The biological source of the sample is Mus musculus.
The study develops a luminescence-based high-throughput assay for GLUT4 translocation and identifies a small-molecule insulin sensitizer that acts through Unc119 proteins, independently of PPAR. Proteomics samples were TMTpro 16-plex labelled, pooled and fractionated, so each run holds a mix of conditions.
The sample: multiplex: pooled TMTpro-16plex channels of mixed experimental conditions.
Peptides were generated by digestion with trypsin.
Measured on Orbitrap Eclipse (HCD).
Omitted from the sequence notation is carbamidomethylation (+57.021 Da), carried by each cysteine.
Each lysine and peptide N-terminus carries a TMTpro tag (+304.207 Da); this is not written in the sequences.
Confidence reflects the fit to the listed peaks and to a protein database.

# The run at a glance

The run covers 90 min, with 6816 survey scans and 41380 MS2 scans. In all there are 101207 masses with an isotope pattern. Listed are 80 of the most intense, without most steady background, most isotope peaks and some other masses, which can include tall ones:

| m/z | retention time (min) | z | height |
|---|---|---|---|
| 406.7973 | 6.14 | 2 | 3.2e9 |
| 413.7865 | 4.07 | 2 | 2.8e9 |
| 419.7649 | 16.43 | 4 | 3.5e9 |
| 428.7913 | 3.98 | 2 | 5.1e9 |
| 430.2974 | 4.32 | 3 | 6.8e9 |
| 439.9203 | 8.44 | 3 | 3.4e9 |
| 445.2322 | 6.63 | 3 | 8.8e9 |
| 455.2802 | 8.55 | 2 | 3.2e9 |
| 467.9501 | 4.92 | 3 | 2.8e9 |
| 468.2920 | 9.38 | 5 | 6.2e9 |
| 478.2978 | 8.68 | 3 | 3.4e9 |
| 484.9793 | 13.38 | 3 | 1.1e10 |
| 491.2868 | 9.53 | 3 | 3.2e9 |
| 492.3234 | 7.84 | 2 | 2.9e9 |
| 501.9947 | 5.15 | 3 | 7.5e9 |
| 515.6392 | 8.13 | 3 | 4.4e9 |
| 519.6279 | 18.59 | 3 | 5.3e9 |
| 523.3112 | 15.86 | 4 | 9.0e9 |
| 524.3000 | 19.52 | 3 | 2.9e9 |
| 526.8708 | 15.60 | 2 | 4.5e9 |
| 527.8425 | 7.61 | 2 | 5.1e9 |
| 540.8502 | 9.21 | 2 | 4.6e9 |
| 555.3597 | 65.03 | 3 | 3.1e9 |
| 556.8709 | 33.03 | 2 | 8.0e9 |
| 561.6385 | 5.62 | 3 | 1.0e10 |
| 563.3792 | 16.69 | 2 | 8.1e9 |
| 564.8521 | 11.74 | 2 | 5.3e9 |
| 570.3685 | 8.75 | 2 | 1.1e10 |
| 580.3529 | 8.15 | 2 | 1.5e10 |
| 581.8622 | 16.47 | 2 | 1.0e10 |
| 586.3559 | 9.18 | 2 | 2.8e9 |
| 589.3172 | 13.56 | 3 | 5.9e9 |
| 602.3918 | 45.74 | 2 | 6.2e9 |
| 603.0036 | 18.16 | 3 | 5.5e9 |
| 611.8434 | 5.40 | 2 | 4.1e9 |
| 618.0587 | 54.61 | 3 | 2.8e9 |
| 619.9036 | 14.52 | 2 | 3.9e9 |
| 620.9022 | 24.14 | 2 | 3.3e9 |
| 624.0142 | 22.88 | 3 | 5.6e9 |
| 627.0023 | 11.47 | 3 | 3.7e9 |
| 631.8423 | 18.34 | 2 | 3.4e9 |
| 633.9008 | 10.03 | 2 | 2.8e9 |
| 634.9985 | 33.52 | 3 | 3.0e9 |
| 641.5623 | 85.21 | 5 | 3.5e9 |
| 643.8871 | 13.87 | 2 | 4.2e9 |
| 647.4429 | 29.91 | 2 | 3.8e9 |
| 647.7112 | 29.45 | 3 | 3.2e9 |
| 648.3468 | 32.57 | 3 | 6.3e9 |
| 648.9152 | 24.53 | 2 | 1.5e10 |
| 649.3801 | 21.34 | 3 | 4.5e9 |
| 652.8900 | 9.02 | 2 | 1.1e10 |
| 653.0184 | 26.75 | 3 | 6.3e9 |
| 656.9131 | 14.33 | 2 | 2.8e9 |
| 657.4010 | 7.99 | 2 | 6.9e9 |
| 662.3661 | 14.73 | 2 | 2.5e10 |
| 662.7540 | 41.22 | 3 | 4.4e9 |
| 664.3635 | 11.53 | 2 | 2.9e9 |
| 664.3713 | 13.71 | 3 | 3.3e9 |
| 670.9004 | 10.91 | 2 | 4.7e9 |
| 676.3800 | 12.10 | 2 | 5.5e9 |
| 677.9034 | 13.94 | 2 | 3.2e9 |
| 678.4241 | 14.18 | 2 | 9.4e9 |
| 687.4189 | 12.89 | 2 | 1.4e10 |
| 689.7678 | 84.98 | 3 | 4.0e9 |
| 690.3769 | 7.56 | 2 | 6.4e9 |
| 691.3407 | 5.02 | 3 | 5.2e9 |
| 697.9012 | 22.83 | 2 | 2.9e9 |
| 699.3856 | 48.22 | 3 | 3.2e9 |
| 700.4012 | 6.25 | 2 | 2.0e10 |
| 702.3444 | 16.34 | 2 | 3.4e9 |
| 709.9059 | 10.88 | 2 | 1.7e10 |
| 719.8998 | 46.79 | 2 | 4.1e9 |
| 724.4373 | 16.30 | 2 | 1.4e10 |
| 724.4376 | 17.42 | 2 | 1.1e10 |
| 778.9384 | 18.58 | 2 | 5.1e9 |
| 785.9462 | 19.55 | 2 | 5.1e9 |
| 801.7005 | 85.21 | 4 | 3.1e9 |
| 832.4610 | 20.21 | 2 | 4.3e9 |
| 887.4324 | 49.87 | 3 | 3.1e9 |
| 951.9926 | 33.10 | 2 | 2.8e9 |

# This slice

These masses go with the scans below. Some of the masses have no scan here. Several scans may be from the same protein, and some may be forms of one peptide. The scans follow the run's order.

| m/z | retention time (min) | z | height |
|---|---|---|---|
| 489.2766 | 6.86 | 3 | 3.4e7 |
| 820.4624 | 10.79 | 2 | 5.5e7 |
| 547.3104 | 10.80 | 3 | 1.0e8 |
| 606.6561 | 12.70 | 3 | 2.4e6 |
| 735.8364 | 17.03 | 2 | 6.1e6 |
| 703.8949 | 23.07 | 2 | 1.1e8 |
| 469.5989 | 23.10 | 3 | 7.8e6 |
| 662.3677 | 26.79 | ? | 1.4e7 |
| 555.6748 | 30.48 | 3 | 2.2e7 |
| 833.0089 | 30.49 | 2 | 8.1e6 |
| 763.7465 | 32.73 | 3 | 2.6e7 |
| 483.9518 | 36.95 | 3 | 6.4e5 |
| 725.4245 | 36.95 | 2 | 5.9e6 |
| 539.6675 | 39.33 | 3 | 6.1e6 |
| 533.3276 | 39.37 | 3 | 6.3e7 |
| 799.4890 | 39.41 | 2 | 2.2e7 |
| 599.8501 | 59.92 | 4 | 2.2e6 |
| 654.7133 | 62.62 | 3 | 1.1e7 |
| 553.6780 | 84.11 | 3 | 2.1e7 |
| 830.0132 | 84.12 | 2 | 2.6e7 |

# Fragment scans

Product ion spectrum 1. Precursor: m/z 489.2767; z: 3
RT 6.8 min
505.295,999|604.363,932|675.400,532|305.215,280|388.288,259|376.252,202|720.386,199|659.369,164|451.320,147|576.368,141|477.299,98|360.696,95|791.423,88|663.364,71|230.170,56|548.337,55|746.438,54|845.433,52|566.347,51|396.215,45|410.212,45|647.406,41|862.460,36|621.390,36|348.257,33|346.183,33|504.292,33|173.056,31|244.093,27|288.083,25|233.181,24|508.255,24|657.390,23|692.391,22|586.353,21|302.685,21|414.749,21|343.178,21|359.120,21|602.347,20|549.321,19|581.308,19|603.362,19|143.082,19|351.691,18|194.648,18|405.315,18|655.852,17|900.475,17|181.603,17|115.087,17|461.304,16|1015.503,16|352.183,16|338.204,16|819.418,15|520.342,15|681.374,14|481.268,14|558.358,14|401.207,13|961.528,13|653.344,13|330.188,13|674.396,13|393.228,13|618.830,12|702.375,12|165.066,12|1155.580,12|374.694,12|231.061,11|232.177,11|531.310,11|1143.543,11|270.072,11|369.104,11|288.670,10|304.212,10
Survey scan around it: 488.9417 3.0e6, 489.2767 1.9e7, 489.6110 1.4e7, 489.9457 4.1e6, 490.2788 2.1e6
Likeliest peptide: AVEAAQAAFQR (prob. 0.50); AEVAAQAAFQR (prob. 0.15)
The order of two neighbouring residues is in doubt.
From: Retinaldehyde dehydrogenase 3 (Aldh1a3, Q9JHW9), if the peptide is right
Fragment annotation under the best match: 604.363 b3, 675.400 b4, 305.215 cleaved tag, 376.252 b1, 720.386 y6, 576.368 a3, 360.696 y6²⁺, 791.423 y7, 746.438 b5, 845.433 y8-NH3, 396.215 y7²⁺, 647.406 a4, 862.460 y8, 348.257 a1, 657.390 b4-H2O, 586.353 b3-H2O, 143.082 internal-AA, 115.087 internal-AA-CO, 352.183 y6-NH3²⁺

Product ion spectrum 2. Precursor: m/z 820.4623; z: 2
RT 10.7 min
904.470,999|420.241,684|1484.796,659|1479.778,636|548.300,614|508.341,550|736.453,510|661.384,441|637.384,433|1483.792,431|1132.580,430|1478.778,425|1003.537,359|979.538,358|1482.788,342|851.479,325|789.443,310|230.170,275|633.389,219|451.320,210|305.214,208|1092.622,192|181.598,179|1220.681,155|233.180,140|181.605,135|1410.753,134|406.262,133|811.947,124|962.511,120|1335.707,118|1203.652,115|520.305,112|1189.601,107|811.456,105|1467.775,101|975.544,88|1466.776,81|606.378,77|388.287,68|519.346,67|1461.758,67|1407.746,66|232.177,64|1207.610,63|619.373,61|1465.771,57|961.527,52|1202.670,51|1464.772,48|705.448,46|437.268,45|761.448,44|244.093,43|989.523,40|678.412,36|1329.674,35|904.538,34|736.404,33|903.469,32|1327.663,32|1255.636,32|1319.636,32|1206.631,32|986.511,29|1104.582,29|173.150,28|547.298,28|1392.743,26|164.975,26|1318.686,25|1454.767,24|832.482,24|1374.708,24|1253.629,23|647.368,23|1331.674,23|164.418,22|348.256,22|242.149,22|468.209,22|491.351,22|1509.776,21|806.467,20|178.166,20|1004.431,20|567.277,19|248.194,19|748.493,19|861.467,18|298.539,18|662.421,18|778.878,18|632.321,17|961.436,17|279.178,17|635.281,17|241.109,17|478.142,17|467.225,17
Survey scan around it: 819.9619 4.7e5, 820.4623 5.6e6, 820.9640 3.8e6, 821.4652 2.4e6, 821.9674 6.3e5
Likeliest peptide: DQIQDVEGK (prob. 0.99)
From: Isoform 2 of Leucine-rich repeat flightless-interacting protein 1 (Lrrfip1, Q3UZ39-2) (or a close relative)
Fragment annotation: 904.470 b5, 420.241 b1, 548.300 b2, 508.341 y2, 736.453 y4, 661.384 b3, 637.384 y3, 1132.580 b7, 1003.537 b6, 979.538 y6, 851.479 y5, 789.443 b4, 633.389 a3, 451.320 y1, 305.214 cleaved tag, 1092.622 y7, 1220.681 y8, 811.947 precursor-NH3²⁺, 962.511 y6-NH3, 1203.652 y8-NH3, 520.305 a2, 1189.601 b8, 811.456 precursor-H2O²⁺, 975.544 a6, 619.373 y3-H2O, 961.527 y6-H2O, 1202.670 y8-H2O, 761.448 a4, 244.093 internal-QD, 986.511 b6-NH3, 1104.582 a7, 242.149 internal-QI

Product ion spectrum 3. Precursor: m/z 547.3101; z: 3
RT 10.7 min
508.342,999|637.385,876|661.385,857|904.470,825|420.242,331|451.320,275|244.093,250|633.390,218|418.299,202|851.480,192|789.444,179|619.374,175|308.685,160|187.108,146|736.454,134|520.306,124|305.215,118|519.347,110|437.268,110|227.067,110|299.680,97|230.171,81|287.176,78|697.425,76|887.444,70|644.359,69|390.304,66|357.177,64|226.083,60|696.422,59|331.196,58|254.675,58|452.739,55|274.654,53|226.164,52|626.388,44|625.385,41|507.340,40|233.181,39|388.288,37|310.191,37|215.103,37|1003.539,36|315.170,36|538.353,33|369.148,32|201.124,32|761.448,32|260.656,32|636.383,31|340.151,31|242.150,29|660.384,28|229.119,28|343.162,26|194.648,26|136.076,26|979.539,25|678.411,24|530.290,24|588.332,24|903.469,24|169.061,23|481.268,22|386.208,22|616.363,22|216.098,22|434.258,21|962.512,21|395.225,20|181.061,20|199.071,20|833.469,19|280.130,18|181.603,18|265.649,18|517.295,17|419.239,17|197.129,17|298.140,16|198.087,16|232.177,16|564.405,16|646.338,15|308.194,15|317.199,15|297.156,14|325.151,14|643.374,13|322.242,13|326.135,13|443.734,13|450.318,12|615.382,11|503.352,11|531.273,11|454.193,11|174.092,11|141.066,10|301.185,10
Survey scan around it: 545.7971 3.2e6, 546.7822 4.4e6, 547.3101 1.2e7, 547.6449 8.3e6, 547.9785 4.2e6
Same neutral mass as scan 2, at another charge and at about the same time. Recurring here: that scan's b5, b6, y1, y2, y3, y4, y5 and y6.
Likeliest peptide: DQIQDVEGK (prob. 0.99)
From: Isoform 2 of Leucine-rich repeat flightless-interacting protein 1 (Lrrfip1, Q3UZ39-2) (or a close relative)
Fragment annotation: 508.342 y2, 637.385 y3, 661.385 b3, 904.470 b5, 420.242 b1, 451.320 y1, 244.093 internal-QD, 633.390 a3, 851.480 y5, 789.444 b4, 619.374 y3-H2O, 187.108 internal-DV-CO, 736.454 y4, 520.306 a2, 305.215 cleaved tag, 887.444 b5-NH3, 644.359 b3-NH3, 357.177 internal-IQD, 254.675 y2²⁺, 226.164 y1²⁺, 310.191 y3-H2O²⁺, 215.103 internal-DV, 1003.539 b6, 201.124 internal-VE-CO, 761.448 a4, 242.150 internal-QI, 229.119 internal-VE, 343.162 internal-QDV, 979.539 y6, 530.290 b2-H2O, 481.268 y6-H2O²⁺, 216.098 internal-QD-CO, 962.512 y6-NH3, 833.469 y5-H2O, 643.374 b3-H2O, 531.273 b2-NH3

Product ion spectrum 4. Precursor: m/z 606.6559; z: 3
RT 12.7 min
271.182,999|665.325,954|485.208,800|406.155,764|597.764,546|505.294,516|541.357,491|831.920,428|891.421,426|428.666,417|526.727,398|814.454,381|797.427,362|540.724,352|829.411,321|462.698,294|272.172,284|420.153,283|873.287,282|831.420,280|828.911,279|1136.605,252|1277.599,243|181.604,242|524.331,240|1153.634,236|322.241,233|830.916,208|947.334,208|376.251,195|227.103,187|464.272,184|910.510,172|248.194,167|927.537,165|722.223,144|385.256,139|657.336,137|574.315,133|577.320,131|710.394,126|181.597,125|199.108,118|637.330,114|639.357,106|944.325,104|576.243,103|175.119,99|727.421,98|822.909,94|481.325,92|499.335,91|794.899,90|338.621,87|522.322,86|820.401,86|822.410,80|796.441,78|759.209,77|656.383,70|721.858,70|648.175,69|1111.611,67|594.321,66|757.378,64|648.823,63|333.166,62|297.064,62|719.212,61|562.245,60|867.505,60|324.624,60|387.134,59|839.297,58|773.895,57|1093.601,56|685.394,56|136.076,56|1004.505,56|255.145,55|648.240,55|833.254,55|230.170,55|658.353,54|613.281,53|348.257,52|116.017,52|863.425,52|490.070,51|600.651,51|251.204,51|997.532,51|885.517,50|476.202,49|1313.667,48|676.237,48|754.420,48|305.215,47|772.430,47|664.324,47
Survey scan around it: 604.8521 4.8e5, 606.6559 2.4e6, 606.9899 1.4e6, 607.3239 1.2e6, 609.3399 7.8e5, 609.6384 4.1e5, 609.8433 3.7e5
Likeliest peptide: AECPELSADLRPR (prob. 0.99)
From: Alpha-tocopherol transfer protein (Ttpa, Q8BWP5)
Fragment annotation: 271.182 y4²⁺, 665.325 b3, 505.294 b2, 541.357 y4, 891.421 b5, 814.454 y7, 797.427 y7-NH3, 272.172 y2, 1136.605 y10-NH3, 1277.599 b9, 524.331 y4-NH3, 1153.634 y10, 376.251 b1, 227.103 internal-PE, 464.272 y8²⁺, 910.510 y8-NH3, 927.537 y8, 657.336 y11²⁺, 577.320 y10²⁺, 710.394 y6-NH3, 199.108 internal-PE-CO, 637.330 a3, 639.357 y5-NH3, 175.119 y1, 727.421 y6, 796.441 y7-H2O, 656.383 y5, 721.858 y12²⁺, 648.823 y11-NH3²⁺, 387.134 internal-ECP, 773.895 b11²⁺, 1004.505 b6, 255.145 y2-NH3, 613.281 internal-PELSAD, 348.257 a1, 863.425 a5, 600.651 precursor-H2O³⁺, 1313.667 y11, 305.215 cleaved tag

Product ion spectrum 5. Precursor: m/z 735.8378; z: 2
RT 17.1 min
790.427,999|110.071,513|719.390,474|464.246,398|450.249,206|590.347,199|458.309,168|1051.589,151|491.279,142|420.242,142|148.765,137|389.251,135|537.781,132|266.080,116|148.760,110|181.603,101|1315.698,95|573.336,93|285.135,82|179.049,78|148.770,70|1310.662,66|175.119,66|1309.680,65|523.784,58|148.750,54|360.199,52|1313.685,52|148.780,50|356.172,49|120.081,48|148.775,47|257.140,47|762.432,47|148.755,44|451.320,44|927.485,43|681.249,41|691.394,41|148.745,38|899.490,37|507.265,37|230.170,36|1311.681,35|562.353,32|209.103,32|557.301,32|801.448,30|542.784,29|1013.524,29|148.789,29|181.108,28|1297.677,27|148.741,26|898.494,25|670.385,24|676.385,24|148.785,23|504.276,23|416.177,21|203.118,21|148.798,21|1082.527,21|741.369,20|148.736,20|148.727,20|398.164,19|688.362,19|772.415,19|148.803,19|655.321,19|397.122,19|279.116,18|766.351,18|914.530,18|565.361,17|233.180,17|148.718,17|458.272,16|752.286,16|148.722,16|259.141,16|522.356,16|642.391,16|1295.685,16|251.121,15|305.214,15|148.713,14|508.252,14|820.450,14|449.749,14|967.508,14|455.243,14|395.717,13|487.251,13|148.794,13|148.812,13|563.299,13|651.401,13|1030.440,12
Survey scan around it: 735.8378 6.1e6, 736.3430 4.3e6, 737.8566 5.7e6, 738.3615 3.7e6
Likeliest peptide: DAVEAHFMSC (prob. 0.99)
From: Autophagy protein 5 (Atg5, Q99J83)
Fragment annotation: 790.427 b5, 110.071 imm. H, 719.390 b4, 464.246 b6²⁺, 590.347 b3, 491.279 b2, 420.242 b1, 537.781 b7²⁺, 266.080 y2, 285.135 internal-HF, 179.049 y1, 356.172 internal-AHF, 120.081 imm. F, 257.140 internal-HF-CO, 762.432 a5, 927.485 b6, 681.249 y5, 691.394 a4, 899.490 a6, 562.353 a3, 209.103 internal-AH, 181.108 internal-AH-CO, 416.177 internal-HFM, 772.415 b5-H2O, 397.122 y3, 279.116 internal-FM, 752.286 y6, 251.121 internal-FM-CO, 305.214 cleaved tag, 455.243 b6-H2O²⁺

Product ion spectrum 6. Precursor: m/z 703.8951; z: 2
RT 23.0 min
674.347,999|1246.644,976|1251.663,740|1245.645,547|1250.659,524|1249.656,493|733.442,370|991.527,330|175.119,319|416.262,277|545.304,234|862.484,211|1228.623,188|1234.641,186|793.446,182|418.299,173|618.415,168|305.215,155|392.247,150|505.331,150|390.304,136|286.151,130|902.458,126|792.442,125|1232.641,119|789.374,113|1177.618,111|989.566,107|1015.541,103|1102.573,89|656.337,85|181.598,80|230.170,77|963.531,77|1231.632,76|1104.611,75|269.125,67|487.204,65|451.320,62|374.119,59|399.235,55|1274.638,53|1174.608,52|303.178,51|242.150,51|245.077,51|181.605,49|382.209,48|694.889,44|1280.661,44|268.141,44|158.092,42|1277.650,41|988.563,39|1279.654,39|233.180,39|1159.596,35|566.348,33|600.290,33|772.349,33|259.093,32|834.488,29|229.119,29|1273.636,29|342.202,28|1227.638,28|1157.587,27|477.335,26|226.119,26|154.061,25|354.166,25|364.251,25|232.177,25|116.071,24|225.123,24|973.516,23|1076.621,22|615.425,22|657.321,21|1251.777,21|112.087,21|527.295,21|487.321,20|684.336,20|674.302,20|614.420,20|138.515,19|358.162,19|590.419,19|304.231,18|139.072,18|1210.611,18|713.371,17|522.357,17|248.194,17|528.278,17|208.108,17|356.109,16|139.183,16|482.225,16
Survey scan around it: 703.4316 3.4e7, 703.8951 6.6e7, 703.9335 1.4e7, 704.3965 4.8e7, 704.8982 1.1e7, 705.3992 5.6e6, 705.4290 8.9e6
Likeliest peptide: SILDEELQR (prob. 0.99)
From: Plectin (Plec, Q9QXS1)
Fragment annotation: 674.347 y5, 733.442 b4, 991.527 b6, 175.119 y1, 416.262 y3, 545.304 y4, 862.484 b5, 618.415 b3, 305.215 cleaved tag, 392.247 b1, 505.331 b2, 286.151 y2-NH3, 902.458 y7, 789.374 y6, 1015.541 y8, 656.337 y5-H2O, 963.531 a6, 1104.611 b7, 487.204 internal-LDEE, 374.119 internal-DEE, 399.235 y3-NH3, 303.178 y2, 694.889 precursor-H2O²⁺, 158.092 y1-NH3, 772.349 y6-NH3, 834.488 a5, 342.202 internal-ILD, 477.335 a2, 364.251 a1, 973.516 b6-H2O, 1076.621 a7, 657.321 y5-NH3, 112.087 imm. R-NH3, 527.295 y4-H2O, 487.321 b2-H2O, 358.162 internal-LDE, 590.419 a3, 528.278 y4-NH3, 356.109 internal-DEE-H2O

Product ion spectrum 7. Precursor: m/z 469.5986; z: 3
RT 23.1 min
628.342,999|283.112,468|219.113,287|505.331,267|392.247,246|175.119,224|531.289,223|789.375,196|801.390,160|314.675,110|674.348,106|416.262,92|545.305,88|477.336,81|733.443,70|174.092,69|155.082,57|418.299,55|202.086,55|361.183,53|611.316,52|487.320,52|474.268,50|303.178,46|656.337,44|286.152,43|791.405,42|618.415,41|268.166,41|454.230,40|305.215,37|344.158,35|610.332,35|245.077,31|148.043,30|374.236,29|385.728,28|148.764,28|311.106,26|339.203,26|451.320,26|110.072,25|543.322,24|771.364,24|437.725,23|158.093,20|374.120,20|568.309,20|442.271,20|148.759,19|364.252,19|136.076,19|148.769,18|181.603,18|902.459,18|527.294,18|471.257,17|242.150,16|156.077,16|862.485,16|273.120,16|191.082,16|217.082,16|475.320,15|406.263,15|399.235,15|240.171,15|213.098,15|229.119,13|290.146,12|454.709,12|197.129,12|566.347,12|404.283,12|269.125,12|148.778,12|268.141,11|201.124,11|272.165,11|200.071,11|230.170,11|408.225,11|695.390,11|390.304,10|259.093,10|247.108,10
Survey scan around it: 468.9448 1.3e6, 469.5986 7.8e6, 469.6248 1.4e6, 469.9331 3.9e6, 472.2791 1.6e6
The same neutral mass as scan 6, in a different charge state and at about the same time. Shared peaks include that scan's b5, y1, y2, y3, y4, y5, y6 and y7.
Likeliest peptide: SILDEELQR (prob. 0.99)
From: Plectin (Plec, Q9QXS1)
Fragment annotation: 505.331 b2, 392.247 b1, 175.119 y1, 789.375 y6, 674.348 y5, 416.262 y3, 545.305 y4, 477.336 a2, 733.443 b4, 487.320 b2-H2O, 303.178 y2, 656.337 y5-H2O, 286.152 y2-NH3, 618.415 b3, 305.215 cleaved tag, 771.364 y6-H2O, 158.093 y1-NH3, 374.120 internal-DEE, 364.252 a1, 902.459 y7, 527.294 y4-H2O, 862.485 b5, 399.235 y3-NH3

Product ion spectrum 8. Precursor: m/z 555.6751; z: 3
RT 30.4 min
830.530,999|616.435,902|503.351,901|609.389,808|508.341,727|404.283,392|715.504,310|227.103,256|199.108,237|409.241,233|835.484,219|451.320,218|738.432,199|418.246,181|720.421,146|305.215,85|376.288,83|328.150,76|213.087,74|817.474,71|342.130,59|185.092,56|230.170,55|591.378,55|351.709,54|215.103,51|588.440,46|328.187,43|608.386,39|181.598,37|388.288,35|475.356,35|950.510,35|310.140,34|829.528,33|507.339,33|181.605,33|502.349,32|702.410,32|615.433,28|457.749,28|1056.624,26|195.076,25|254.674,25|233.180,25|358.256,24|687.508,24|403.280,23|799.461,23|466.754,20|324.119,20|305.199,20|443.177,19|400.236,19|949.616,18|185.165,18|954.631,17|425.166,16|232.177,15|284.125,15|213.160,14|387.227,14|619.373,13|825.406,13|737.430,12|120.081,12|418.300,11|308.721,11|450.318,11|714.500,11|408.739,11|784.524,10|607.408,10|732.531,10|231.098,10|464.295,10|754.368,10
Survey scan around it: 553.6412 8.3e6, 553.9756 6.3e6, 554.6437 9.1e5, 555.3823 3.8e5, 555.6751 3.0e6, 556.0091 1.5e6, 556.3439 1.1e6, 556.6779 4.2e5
Likeliest peptide: VVIVDPETGK (prob. 0.99)
From: Plectin (Plec, Q9QXS1)
Fragment annotation: 830.530 b5, 616.435 b3, 503.351 b2, 609.389 y3, 508.341 y2, 404.283 b1, 715.504 b4, 227.103 internal-PE, 199.108 internal-PE-CO, 409.241 y5-H2O²⁺, 835.484 y5, 451.320 y1, 738.432 y4, 418.246 y5²⁺, 720.421 y4-H2O, 305.215 cleaved tag, 376.288 a1, 328.150 internal-PET, 213.087 internal-DP, 817.474 y5-H2O, 342.130 internal-DPE, 185.092 internal-DP-CO, 591.378 y3-H2O, 215.103 internal-VD, 588.440 a3, 328.187 internal-IVD, 475.356 a2, 950.510 y6, 310.140 internal-PET-H2O, 1056.624 b7, 254.674 y2²⁺, 687.508 a4, 466.754 y6-H2O²⁺, 324.119 internal-DPE-H2O, 305.199 y3²⁺, 443.177 internal-DPET, 185.165 internal-VI-CO, 213.160 internal-VI, 231.098 internal-ET

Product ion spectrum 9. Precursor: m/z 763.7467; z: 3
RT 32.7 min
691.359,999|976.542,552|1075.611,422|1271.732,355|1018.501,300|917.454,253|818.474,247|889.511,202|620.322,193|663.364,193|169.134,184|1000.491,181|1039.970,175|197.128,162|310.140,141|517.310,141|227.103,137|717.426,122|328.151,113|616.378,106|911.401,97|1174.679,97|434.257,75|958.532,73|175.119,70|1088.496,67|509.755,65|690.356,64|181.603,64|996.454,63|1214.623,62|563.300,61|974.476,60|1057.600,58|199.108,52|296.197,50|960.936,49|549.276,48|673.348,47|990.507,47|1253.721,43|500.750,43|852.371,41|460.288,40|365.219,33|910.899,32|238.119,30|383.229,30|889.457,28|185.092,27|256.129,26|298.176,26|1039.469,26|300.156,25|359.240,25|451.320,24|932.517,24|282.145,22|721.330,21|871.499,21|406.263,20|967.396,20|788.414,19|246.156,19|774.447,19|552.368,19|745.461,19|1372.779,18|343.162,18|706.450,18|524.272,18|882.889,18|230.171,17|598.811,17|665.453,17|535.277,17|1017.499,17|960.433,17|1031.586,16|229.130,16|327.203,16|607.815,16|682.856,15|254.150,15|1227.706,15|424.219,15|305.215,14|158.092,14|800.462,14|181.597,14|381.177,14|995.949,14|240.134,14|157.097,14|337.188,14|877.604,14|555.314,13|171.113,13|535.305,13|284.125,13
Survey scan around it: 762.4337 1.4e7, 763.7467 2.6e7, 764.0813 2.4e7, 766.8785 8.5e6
Likeliest peptide: EEGAPETPVVSATTVGTLAR (prob. 0.99)
From: Plectin (Plec, Q9QXS1)
Fragment annotation: 691.359 b4, 976.542 y10, 1075.611 y11, 1271.732 y13, 1018.501 b7, 917.454 b6, 818.474 y8, 889.511 y9, 620.322 b3, 663.364 a4, 169.134 internal-PV-CO, 1000.491 b7-H2O, 197.128 internal-PV, 310.140 internal-PET-H2O, 517.310 y5, 227.103 internal-PE, 717.426 y7, 328.151 internal-PET, 616.378 y6, 1174.679 y12, 434.257 b1, 958.532 y10-H2O, 175.119 y1, 1214.623 b9, 563.300 b2, 1057.600 y11-H2O, 199.108 internal-TP, 296.197 internal-PVV, 673.348 b4-H2O, 990.507 a7, 1253.721 y13-H2O, 460.288 y4, 383.229 internal-PVVS, 889.457 a6, 298.176 internal-TPV, 359.240 y3, 871.499 y9-H2O, 406.263 a1, 788.414 b5, 246.156 y2, 1372.779 y14, 524.272 internal-PETPV, 229.130 y2-NH3, 305.215 cleaved tag, 158.092 y1-NH3, 800.462 y8-H2O, 157.097 internal-VG, 555.314 internal-PVVSAT, 171.113 internal-TP-CO, 535.305 a2

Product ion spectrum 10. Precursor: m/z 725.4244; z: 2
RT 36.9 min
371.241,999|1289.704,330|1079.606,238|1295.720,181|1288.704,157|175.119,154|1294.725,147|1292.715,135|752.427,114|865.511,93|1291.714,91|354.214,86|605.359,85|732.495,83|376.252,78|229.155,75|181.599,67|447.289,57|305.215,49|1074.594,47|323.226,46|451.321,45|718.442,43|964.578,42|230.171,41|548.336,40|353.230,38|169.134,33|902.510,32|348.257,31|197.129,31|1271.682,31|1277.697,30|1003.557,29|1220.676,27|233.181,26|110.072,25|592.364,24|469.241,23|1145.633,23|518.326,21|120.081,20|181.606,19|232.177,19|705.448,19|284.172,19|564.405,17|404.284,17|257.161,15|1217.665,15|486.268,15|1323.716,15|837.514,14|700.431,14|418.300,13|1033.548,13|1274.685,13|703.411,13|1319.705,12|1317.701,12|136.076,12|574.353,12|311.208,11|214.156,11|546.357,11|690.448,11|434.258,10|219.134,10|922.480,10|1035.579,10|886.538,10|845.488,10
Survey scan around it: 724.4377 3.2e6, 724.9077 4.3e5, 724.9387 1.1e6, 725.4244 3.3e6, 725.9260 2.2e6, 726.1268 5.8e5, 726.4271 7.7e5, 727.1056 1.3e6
Likeliest peptide: AATGFLVDPVR (prob. 0.99)
From: Plectin (Plec, Q9QXS1)
Fragment annotation: 371.241 y3, 1079.606 b8, 175.119 y1, 752.427 b5, 865.511 b6, 354.214 y3-NH3, 605.359 b4, 376.252 b1, 447.289 b2, 305.215 cleaved tag, 1074.594 y10, 964.578 b7, 548.336 b3, 353.230 y3-H2O, 169.134 internal-PV-CO, 902.510 y8, 348.257 a1, 197.129 internal-PV, 1003.557 y9, 469.241 y4-NH3, 120.081 imm. F, 257.161 y2-NH3, 486.268 y4, 837.514 a6, 845.488 y7

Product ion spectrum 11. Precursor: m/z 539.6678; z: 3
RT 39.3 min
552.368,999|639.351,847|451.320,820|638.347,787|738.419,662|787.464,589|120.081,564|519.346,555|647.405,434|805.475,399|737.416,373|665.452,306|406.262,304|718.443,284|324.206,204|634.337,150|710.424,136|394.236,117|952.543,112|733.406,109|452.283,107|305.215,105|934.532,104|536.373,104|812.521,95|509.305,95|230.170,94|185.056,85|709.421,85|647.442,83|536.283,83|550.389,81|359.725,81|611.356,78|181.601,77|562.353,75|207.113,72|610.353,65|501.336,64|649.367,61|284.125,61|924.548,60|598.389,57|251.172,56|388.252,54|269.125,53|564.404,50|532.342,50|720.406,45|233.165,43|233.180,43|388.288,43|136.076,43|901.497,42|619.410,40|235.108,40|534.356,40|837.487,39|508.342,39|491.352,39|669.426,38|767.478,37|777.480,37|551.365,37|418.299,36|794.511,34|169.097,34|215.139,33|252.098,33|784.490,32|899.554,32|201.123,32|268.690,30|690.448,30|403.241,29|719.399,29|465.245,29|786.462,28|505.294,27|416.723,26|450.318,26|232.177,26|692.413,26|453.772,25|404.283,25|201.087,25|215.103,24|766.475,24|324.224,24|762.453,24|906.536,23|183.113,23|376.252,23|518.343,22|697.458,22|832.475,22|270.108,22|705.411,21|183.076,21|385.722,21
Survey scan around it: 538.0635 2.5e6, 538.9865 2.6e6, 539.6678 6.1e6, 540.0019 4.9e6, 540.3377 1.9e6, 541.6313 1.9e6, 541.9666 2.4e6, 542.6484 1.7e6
Likeliest peptide: TLQASFLTK (prob. 0.99)
From: Ras-related protein Rab-21 (Rab21, P35282)
Fragment annotation: 552.368 y2, 451.320 y1, 787.464 b5-H2O, 120.081 imm. F, 519.346 b2, 647.405 b3, 805.475 b5, 665.452 y3, 406.262 b1, 718.443 b4, 952.543 b6, 305.215 cleaved tag, 934.532 b6-H2O, 812.521 y4, 647.442 y3-H2O, 207.113 internal-SF-CO, 501.336 b2-H2O, 924.548 a6, 619.410 a3, 235.108 internal-SF, 534.356 y2-H2O, 491.352 a2, 777.480 a5, 794.511 y4-H2O, 215.139 internal-LT, 899.554 y5, 690.448 a4, 324.224 y3-H2O²⁺

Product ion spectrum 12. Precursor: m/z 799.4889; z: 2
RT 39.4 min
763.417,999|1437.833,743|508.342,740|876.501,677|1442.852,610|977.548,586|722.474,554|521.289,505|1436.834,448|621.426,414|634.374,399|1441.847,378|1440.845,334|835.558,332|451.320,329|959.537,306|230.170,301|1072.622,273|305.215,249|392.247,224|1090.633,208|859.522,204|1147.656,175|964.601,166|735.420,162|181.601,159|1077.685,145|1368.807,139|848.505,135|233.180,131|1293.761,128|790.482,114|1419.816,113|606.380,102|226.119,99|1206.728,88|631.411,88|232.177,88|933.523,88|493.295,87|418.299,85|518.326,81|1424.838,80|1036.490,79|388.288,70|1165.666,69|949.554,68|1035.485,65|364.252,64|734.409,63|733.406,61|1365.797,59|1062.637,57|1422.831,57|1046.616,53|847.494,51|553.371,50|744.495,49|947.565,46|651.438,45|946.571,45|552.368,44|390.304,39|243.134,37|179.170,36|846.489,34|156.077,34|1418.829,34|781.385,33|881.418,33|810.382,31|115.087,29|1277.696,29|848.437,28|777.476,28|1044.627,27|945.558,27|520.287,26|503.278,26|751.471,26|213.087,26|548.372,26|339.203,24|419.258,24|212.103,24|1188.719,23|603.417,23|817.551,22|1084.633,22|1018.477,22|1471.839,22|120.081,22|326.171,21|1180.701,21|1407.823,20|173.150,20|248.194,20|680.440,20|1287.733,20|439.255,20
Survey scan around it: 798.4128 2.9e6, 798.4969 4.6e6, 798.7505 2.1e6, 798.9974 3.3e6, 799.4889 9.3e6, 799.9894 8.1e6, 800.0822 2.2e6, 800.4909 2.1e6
Likeliest peptide: SELELTLGK (prob. 0.99)
From: Plectin (Plec, Q9QXS1)
Fragment annotation: 763.417 b4, 508.342 y2, 876.501 b5, 977.548 b6, 722.474 y4, 521.289 b2, 621.426 y3, 634.374 b3, 835.558 y5, 451.320 y1, 959.537 b6-H2O, 1072.622 b7-H2O, 305.215 cleaved tag, 392.247 b1, 1090.633 b7, 1147.656 b8, 964.601 y6, 735.420 a4, 1077.685 y7, 848.505 a5, 790.482 precursor-H2O²⁺, 606.380 a3, 1206.728 y8, 493.295 a2, 949.554 a6, 364.252 a1, 1062.637 a7, 947.565 y6-NH3, 243.134 internal-EL, 503.278 b2-H2O, 1188.719 y8-H2O, 603.417 y3-H2O, 817.551 y5-H2O

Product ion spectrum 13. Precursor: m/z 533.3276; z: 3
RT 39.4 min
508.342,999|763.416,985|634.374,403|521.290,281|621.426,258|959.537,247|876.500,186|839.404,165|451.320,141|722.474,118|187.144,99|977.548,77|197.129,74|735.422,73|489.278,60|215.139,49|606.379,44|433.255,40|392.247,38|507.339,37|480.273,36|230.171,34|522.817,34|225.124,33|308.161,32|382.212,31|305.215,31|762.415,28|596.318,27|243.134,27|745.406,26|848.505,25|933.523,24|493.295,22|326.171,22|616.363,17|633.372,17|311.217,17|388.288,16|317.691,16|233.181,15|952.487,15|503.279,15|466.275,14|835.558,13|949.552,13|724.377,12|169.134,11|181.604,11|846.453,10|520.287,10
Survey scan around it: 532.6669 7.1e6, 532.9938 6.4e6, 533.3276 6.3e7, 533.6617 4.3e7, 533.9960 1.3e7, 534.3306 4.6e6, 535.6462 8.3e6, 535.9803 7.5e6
Same neutral mass as scan 12, at another charge and at about the same time. Recurring here: that scan's b4, b5, b6, y1, y2, y3, y4 and y5.
Likeliest peptide: SELELTLGK (prob. 0.99)
From: Plectin (Plec, Q9QXS1)
Fragment annotation: 508.342 y2, 763.416 b4, 634.374 b3, 521.290 b2, 621.426 y3, 959.537 b6-H2O, 876.500 b5, 451.320 y1, 722.474 y4, 187.144 internal-LT-CO, 977.548 b6, 197.129 internal-LT-H2O, 735.422 a4, 215.139 internal-LT, 606.379 a3, 392.247 b1, 225.124 internal-EL-H2O, 305.215 cleaved tag, 243.134 internal-EL, 745.406 b4-H2O, 848.505 a5, 493.295 a2, 616.363 b3-H2O, 311.217 y3²⁺, 503.279 b2-H2O, 835.558 y5, 949.552 a6

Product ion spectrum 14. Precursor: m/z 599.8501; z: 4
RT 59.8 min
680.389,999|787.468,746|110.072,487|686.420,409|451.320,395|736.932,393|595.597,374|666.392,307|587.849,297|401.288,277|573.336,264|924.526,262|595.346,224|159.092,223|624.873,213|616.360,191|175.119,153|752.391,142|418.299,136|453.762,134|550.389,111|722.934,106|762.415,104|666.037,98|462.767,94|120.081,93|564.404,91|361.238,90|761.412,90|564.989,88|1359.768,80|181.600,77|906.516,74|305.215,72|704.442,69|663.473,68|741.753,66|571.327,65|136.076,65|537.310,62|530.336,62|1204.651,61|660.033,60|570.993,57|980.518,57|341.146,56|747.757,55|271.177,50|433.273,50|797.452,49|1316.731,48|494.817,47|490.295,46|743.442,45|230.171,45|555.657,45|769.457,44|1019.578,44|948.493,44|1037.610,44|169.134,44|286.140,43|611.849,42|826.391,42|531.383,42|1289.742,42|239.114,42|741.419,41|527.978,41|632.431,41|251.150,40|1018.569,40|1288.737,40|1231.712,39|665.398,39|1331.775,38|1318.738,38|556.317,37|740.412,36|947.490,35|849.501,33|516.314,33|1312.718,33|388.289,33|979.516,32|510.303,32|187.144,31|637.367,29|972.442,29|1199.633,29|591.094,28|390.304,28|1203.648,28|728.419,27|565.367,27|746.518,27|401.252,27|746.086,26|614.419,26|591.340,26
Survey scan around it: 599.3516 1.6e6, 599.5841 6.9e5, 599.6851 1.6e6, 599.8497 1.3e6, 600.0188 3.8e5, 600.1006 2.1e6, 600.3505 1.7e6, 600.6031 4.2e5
Likeliest peptide: LFRPVAADGQLHTLGDLLR (prob. 0.99)
From: Autophagy protein 5 (Atg5, Q99J83)
Fragment annotation: 680.389 b10²⁺, 787.468 y7, 110.072 imm. H, 686.420 y6, 736.932 b11²⁺, 595.597 precursor-NH3⁴⁺, 587.849 b8²⁺, 401.288 y3, 573.336 y5, 924.526 y8, 595.346 precursor-H2O⁴⁺, 616.360 b9²⁺, 175.119 y1, 418.299 b1, 453.762 y8-H2O²⁺, 666.037 b16³⁺, 462.767 y8²⁺, 120.081 imm. F, 361.238 b3²⁺, 1359.768 b10, 906.516 y8-H2O, 305.215 cleaved tag, 704.442 b3-NH3, 741.753 b18³⁺ isotope, 571.327 b13³⁺ isotope, 537.310 b12³⁺, 530.336 b7²⁺, 570.993 b13³⁺, 271.177 y2-NH3, 494.817 b6²⁺, 769.457 y7-H2O, 1037.610 y9, 286.140 internal-LGD, 611.849 y11²⁺, 239.114 internal-HT, 741.419 b18³⁺, 251.150 internal-LH, 1231.712 b9, 1331.775 a10, 516.314 y4, 510.303 y9-H2O²⁺, 390.304 a1, 728.419 b11-NH3²⁺, 565.367 b2, 401.252 b4-NH3²⁺

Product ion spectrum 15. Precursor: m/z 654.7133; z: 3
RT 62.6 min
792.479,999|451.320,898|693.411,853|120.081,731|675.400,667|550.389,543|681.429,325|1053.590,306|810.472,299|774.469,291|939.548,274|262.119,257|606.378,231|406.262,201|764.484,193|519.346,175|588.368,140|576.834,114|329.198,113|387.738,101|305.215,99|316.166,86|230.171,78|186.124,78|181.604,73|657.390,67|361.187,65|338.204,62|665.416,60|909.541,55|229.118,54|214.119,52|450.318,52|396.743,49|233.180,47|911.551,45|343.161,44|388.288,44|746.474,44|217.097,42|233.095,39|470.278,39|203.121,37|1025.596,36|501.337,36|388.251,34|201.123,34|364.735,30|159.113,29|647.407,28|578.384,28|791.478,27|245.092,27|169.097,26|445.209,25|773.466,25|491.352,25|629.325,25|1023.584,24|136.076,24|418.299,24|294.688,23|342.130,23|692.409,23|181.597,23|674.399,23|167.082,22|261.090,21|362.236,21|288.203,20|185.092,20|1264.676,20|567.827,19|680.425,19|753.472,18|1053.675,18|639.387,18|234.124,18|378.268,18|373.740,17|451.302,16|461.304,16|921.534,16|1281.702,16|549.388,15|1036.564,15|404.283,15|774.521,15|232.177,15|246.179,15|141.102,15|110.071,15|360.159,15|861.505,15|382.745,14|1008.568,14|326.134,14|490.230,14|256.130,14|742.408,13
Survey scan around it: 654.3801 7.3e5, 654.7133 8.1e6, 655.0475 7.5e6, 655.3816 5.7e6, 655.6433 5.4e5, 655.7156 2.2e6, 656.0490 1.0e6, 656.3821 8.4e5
Likeliest peptide: TLSSVFNVEMVK (prob. 0.99)
From: ATP synthase mitochondrial F1 complex assembly factor 1 (Atpaf1, Q811I0)
Fragment annotation: 792.479 b5, 451.320 y1, 693.411 b4, 120.081 imm. F, 675.400 b4-H2O, 550.389 y2, 681.429 y3, 1053.590 b7, 810.472 y4, 774.469 b5-H2O, 939.548 b6, 262.119 internal-FN, 606.378 b3, 406.262 b1, 764.484 a5, 519.346 b2, 588.368 b3-H2O, 305.215 cleaved tag, 186.124 internal-NV-CO, 361.187 internal-VFN, 665.416 a4, 909.541 y5, 229.118 internal-VE, 214.119 internal-NV, 911.551 a6, 343.161 internal-NVE, 233.095 internal-EM-CO, 1025.596 a7, 501.337 b2-H2O, 201.123 internal-LS, 578.384 a3, 491.352 a2, 1023.584 y6, 261.090 internal-EM, 1264.676 b9-NH3, 234.124 internal-FN-CO, 378.268 a1, 921.534 b6-H2O, 1281.702 b9, 1036.564 b7-NH3, 360.159 internal-VEM, 490.230 internal-FNVE

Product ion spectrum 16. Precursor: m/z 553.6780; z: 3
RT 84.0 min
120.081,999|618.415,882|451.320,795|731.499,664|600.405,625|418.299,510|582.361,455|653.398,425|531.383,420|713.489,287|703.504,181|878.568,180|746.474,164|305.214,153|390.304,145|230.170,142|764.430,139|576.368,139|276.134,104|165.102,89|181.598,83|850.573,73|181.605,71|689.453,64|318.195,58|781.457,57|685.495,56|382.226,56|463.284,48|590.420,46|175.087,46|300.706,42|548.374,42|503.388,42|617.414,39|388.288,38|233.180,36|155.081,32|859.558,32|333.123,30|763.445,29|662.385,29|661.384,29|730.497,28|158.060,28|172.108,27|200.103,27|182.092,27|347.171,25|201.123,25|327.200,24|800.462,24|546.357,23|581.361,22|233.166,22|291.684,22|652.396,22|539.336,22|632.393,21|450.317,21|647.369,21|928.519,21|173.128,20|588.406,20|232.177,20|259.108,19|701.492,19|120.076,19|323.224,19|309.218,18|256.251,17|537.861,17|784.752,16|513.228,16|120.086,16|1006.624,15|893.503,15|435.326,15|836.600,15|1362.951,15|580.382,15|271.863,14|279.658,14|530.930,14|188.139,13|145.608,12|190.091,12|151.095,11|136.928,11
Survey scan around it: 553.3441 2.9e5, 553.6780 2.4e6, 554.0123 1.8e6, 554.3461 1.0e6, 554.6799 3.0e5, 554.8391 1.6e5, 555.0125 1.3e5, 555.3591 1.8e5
Likeliest peptide: LISLFQAMK (prob. 0.99)
From: Plectin (Plec, Q9QXS1)
Fragment annotation: 120.081 imm. F, 618.415 b3, 451.320 y1, 731.499 b4, 600.405 b3-H2O, 418.299 b1, 582.361 y2, 653.398 y3, 531.383 b2, 713.489 b4-H2O, 703.504 a4, 878.568 b5, 305.214 cleaved tag, 390.304 a1, 764.430 y4-NH3, 276.134 internal-FQ, 850.573 a5, 781.457 y4, 590.420 a3, 503.388 a2, 763.445 y4-H2O, 172.108 internal-QA-CO, 200.103 internal-QA, 347.171 internal-FQA, 201.123 internal-IS, 327.200 y3²⁺, 291.684 y2²⁺, 928.519 y5, 173.128 internal-IS-CO, 1006.624 b6

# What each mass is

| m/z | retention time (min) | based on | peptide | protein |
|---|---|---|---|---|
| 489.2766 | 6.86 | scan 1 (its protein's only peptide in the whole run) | AVEAAQAAFQR (only a guess) | Aldh1a3, if the peptide is right (rests on one peptide) |
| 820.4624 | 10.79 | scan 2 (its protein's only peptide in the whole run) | DQIQDVEGK | Lrrfip1 (or a close relative) (rests on one peptide) |
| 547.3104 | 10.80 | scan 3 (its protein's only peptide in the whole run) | DQIQDVEGK | Lrrfip1 (or a close relative) (rests on one peptide) |
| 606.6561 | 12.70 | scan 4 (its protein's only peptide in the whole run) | AECPELSADLRPR | Ttpa (rests on one peptide) |
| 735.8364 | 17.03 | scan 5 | DAVEAHFMSC | Atg5 |
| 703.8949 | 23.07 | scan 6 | SILDEELQR | Plec |
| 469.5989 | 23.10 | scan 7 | SILDEELQR | Plec |
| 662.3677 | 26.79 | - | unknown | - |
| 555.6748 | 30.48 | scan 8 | VVIVDPETGK | Plec |
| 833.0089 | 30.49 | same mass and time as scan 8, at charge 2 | VVIVDPETGK | Plec |
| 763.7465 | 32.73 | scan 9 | EEGAPETPVVSATTVGTLAR | Plec |
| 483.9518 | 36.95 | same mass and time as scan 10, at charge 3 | AATGFLVDPVR | Plec |
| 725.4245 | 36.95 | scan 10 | AATGFLVDPVR | Plec |
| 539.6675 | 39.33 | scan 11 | TLQASFLTK | Rab21 |
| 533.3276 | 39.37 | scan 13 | SELELTLGK | Plec |
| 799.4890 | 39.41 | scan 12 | SELELTLGK | Plec |
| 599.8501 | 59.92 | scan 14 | LFRPVAADGQLHTLGDLLR | Atg5 |
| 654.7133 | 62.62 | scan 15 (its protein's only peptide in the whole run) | TLSSVFNVEMVK | Atpaf1 (rests on one peptide) |
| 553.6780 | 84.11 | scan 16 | LISLFQAMK | Plec |
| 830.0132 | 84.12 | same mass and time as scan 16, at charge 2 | LISLFQAMK | Plec |

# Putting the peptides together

- Scans 5 and 14: 2 peptides of Autophagy protein 5 (Atg5, Q99J83). These scans cover residues 119-128 and 202-220 of its 275 residues.
- Scans 6, 7, 8, 9, 10, 12, 13 and 16: 6 peptides of Plectin (Plec, Q9QXS1). These scans cover residues 152-171, 1210-1218, 2348-2356, 3537-3547, 4166-4174 and 4285-4294 of its 4691 residues.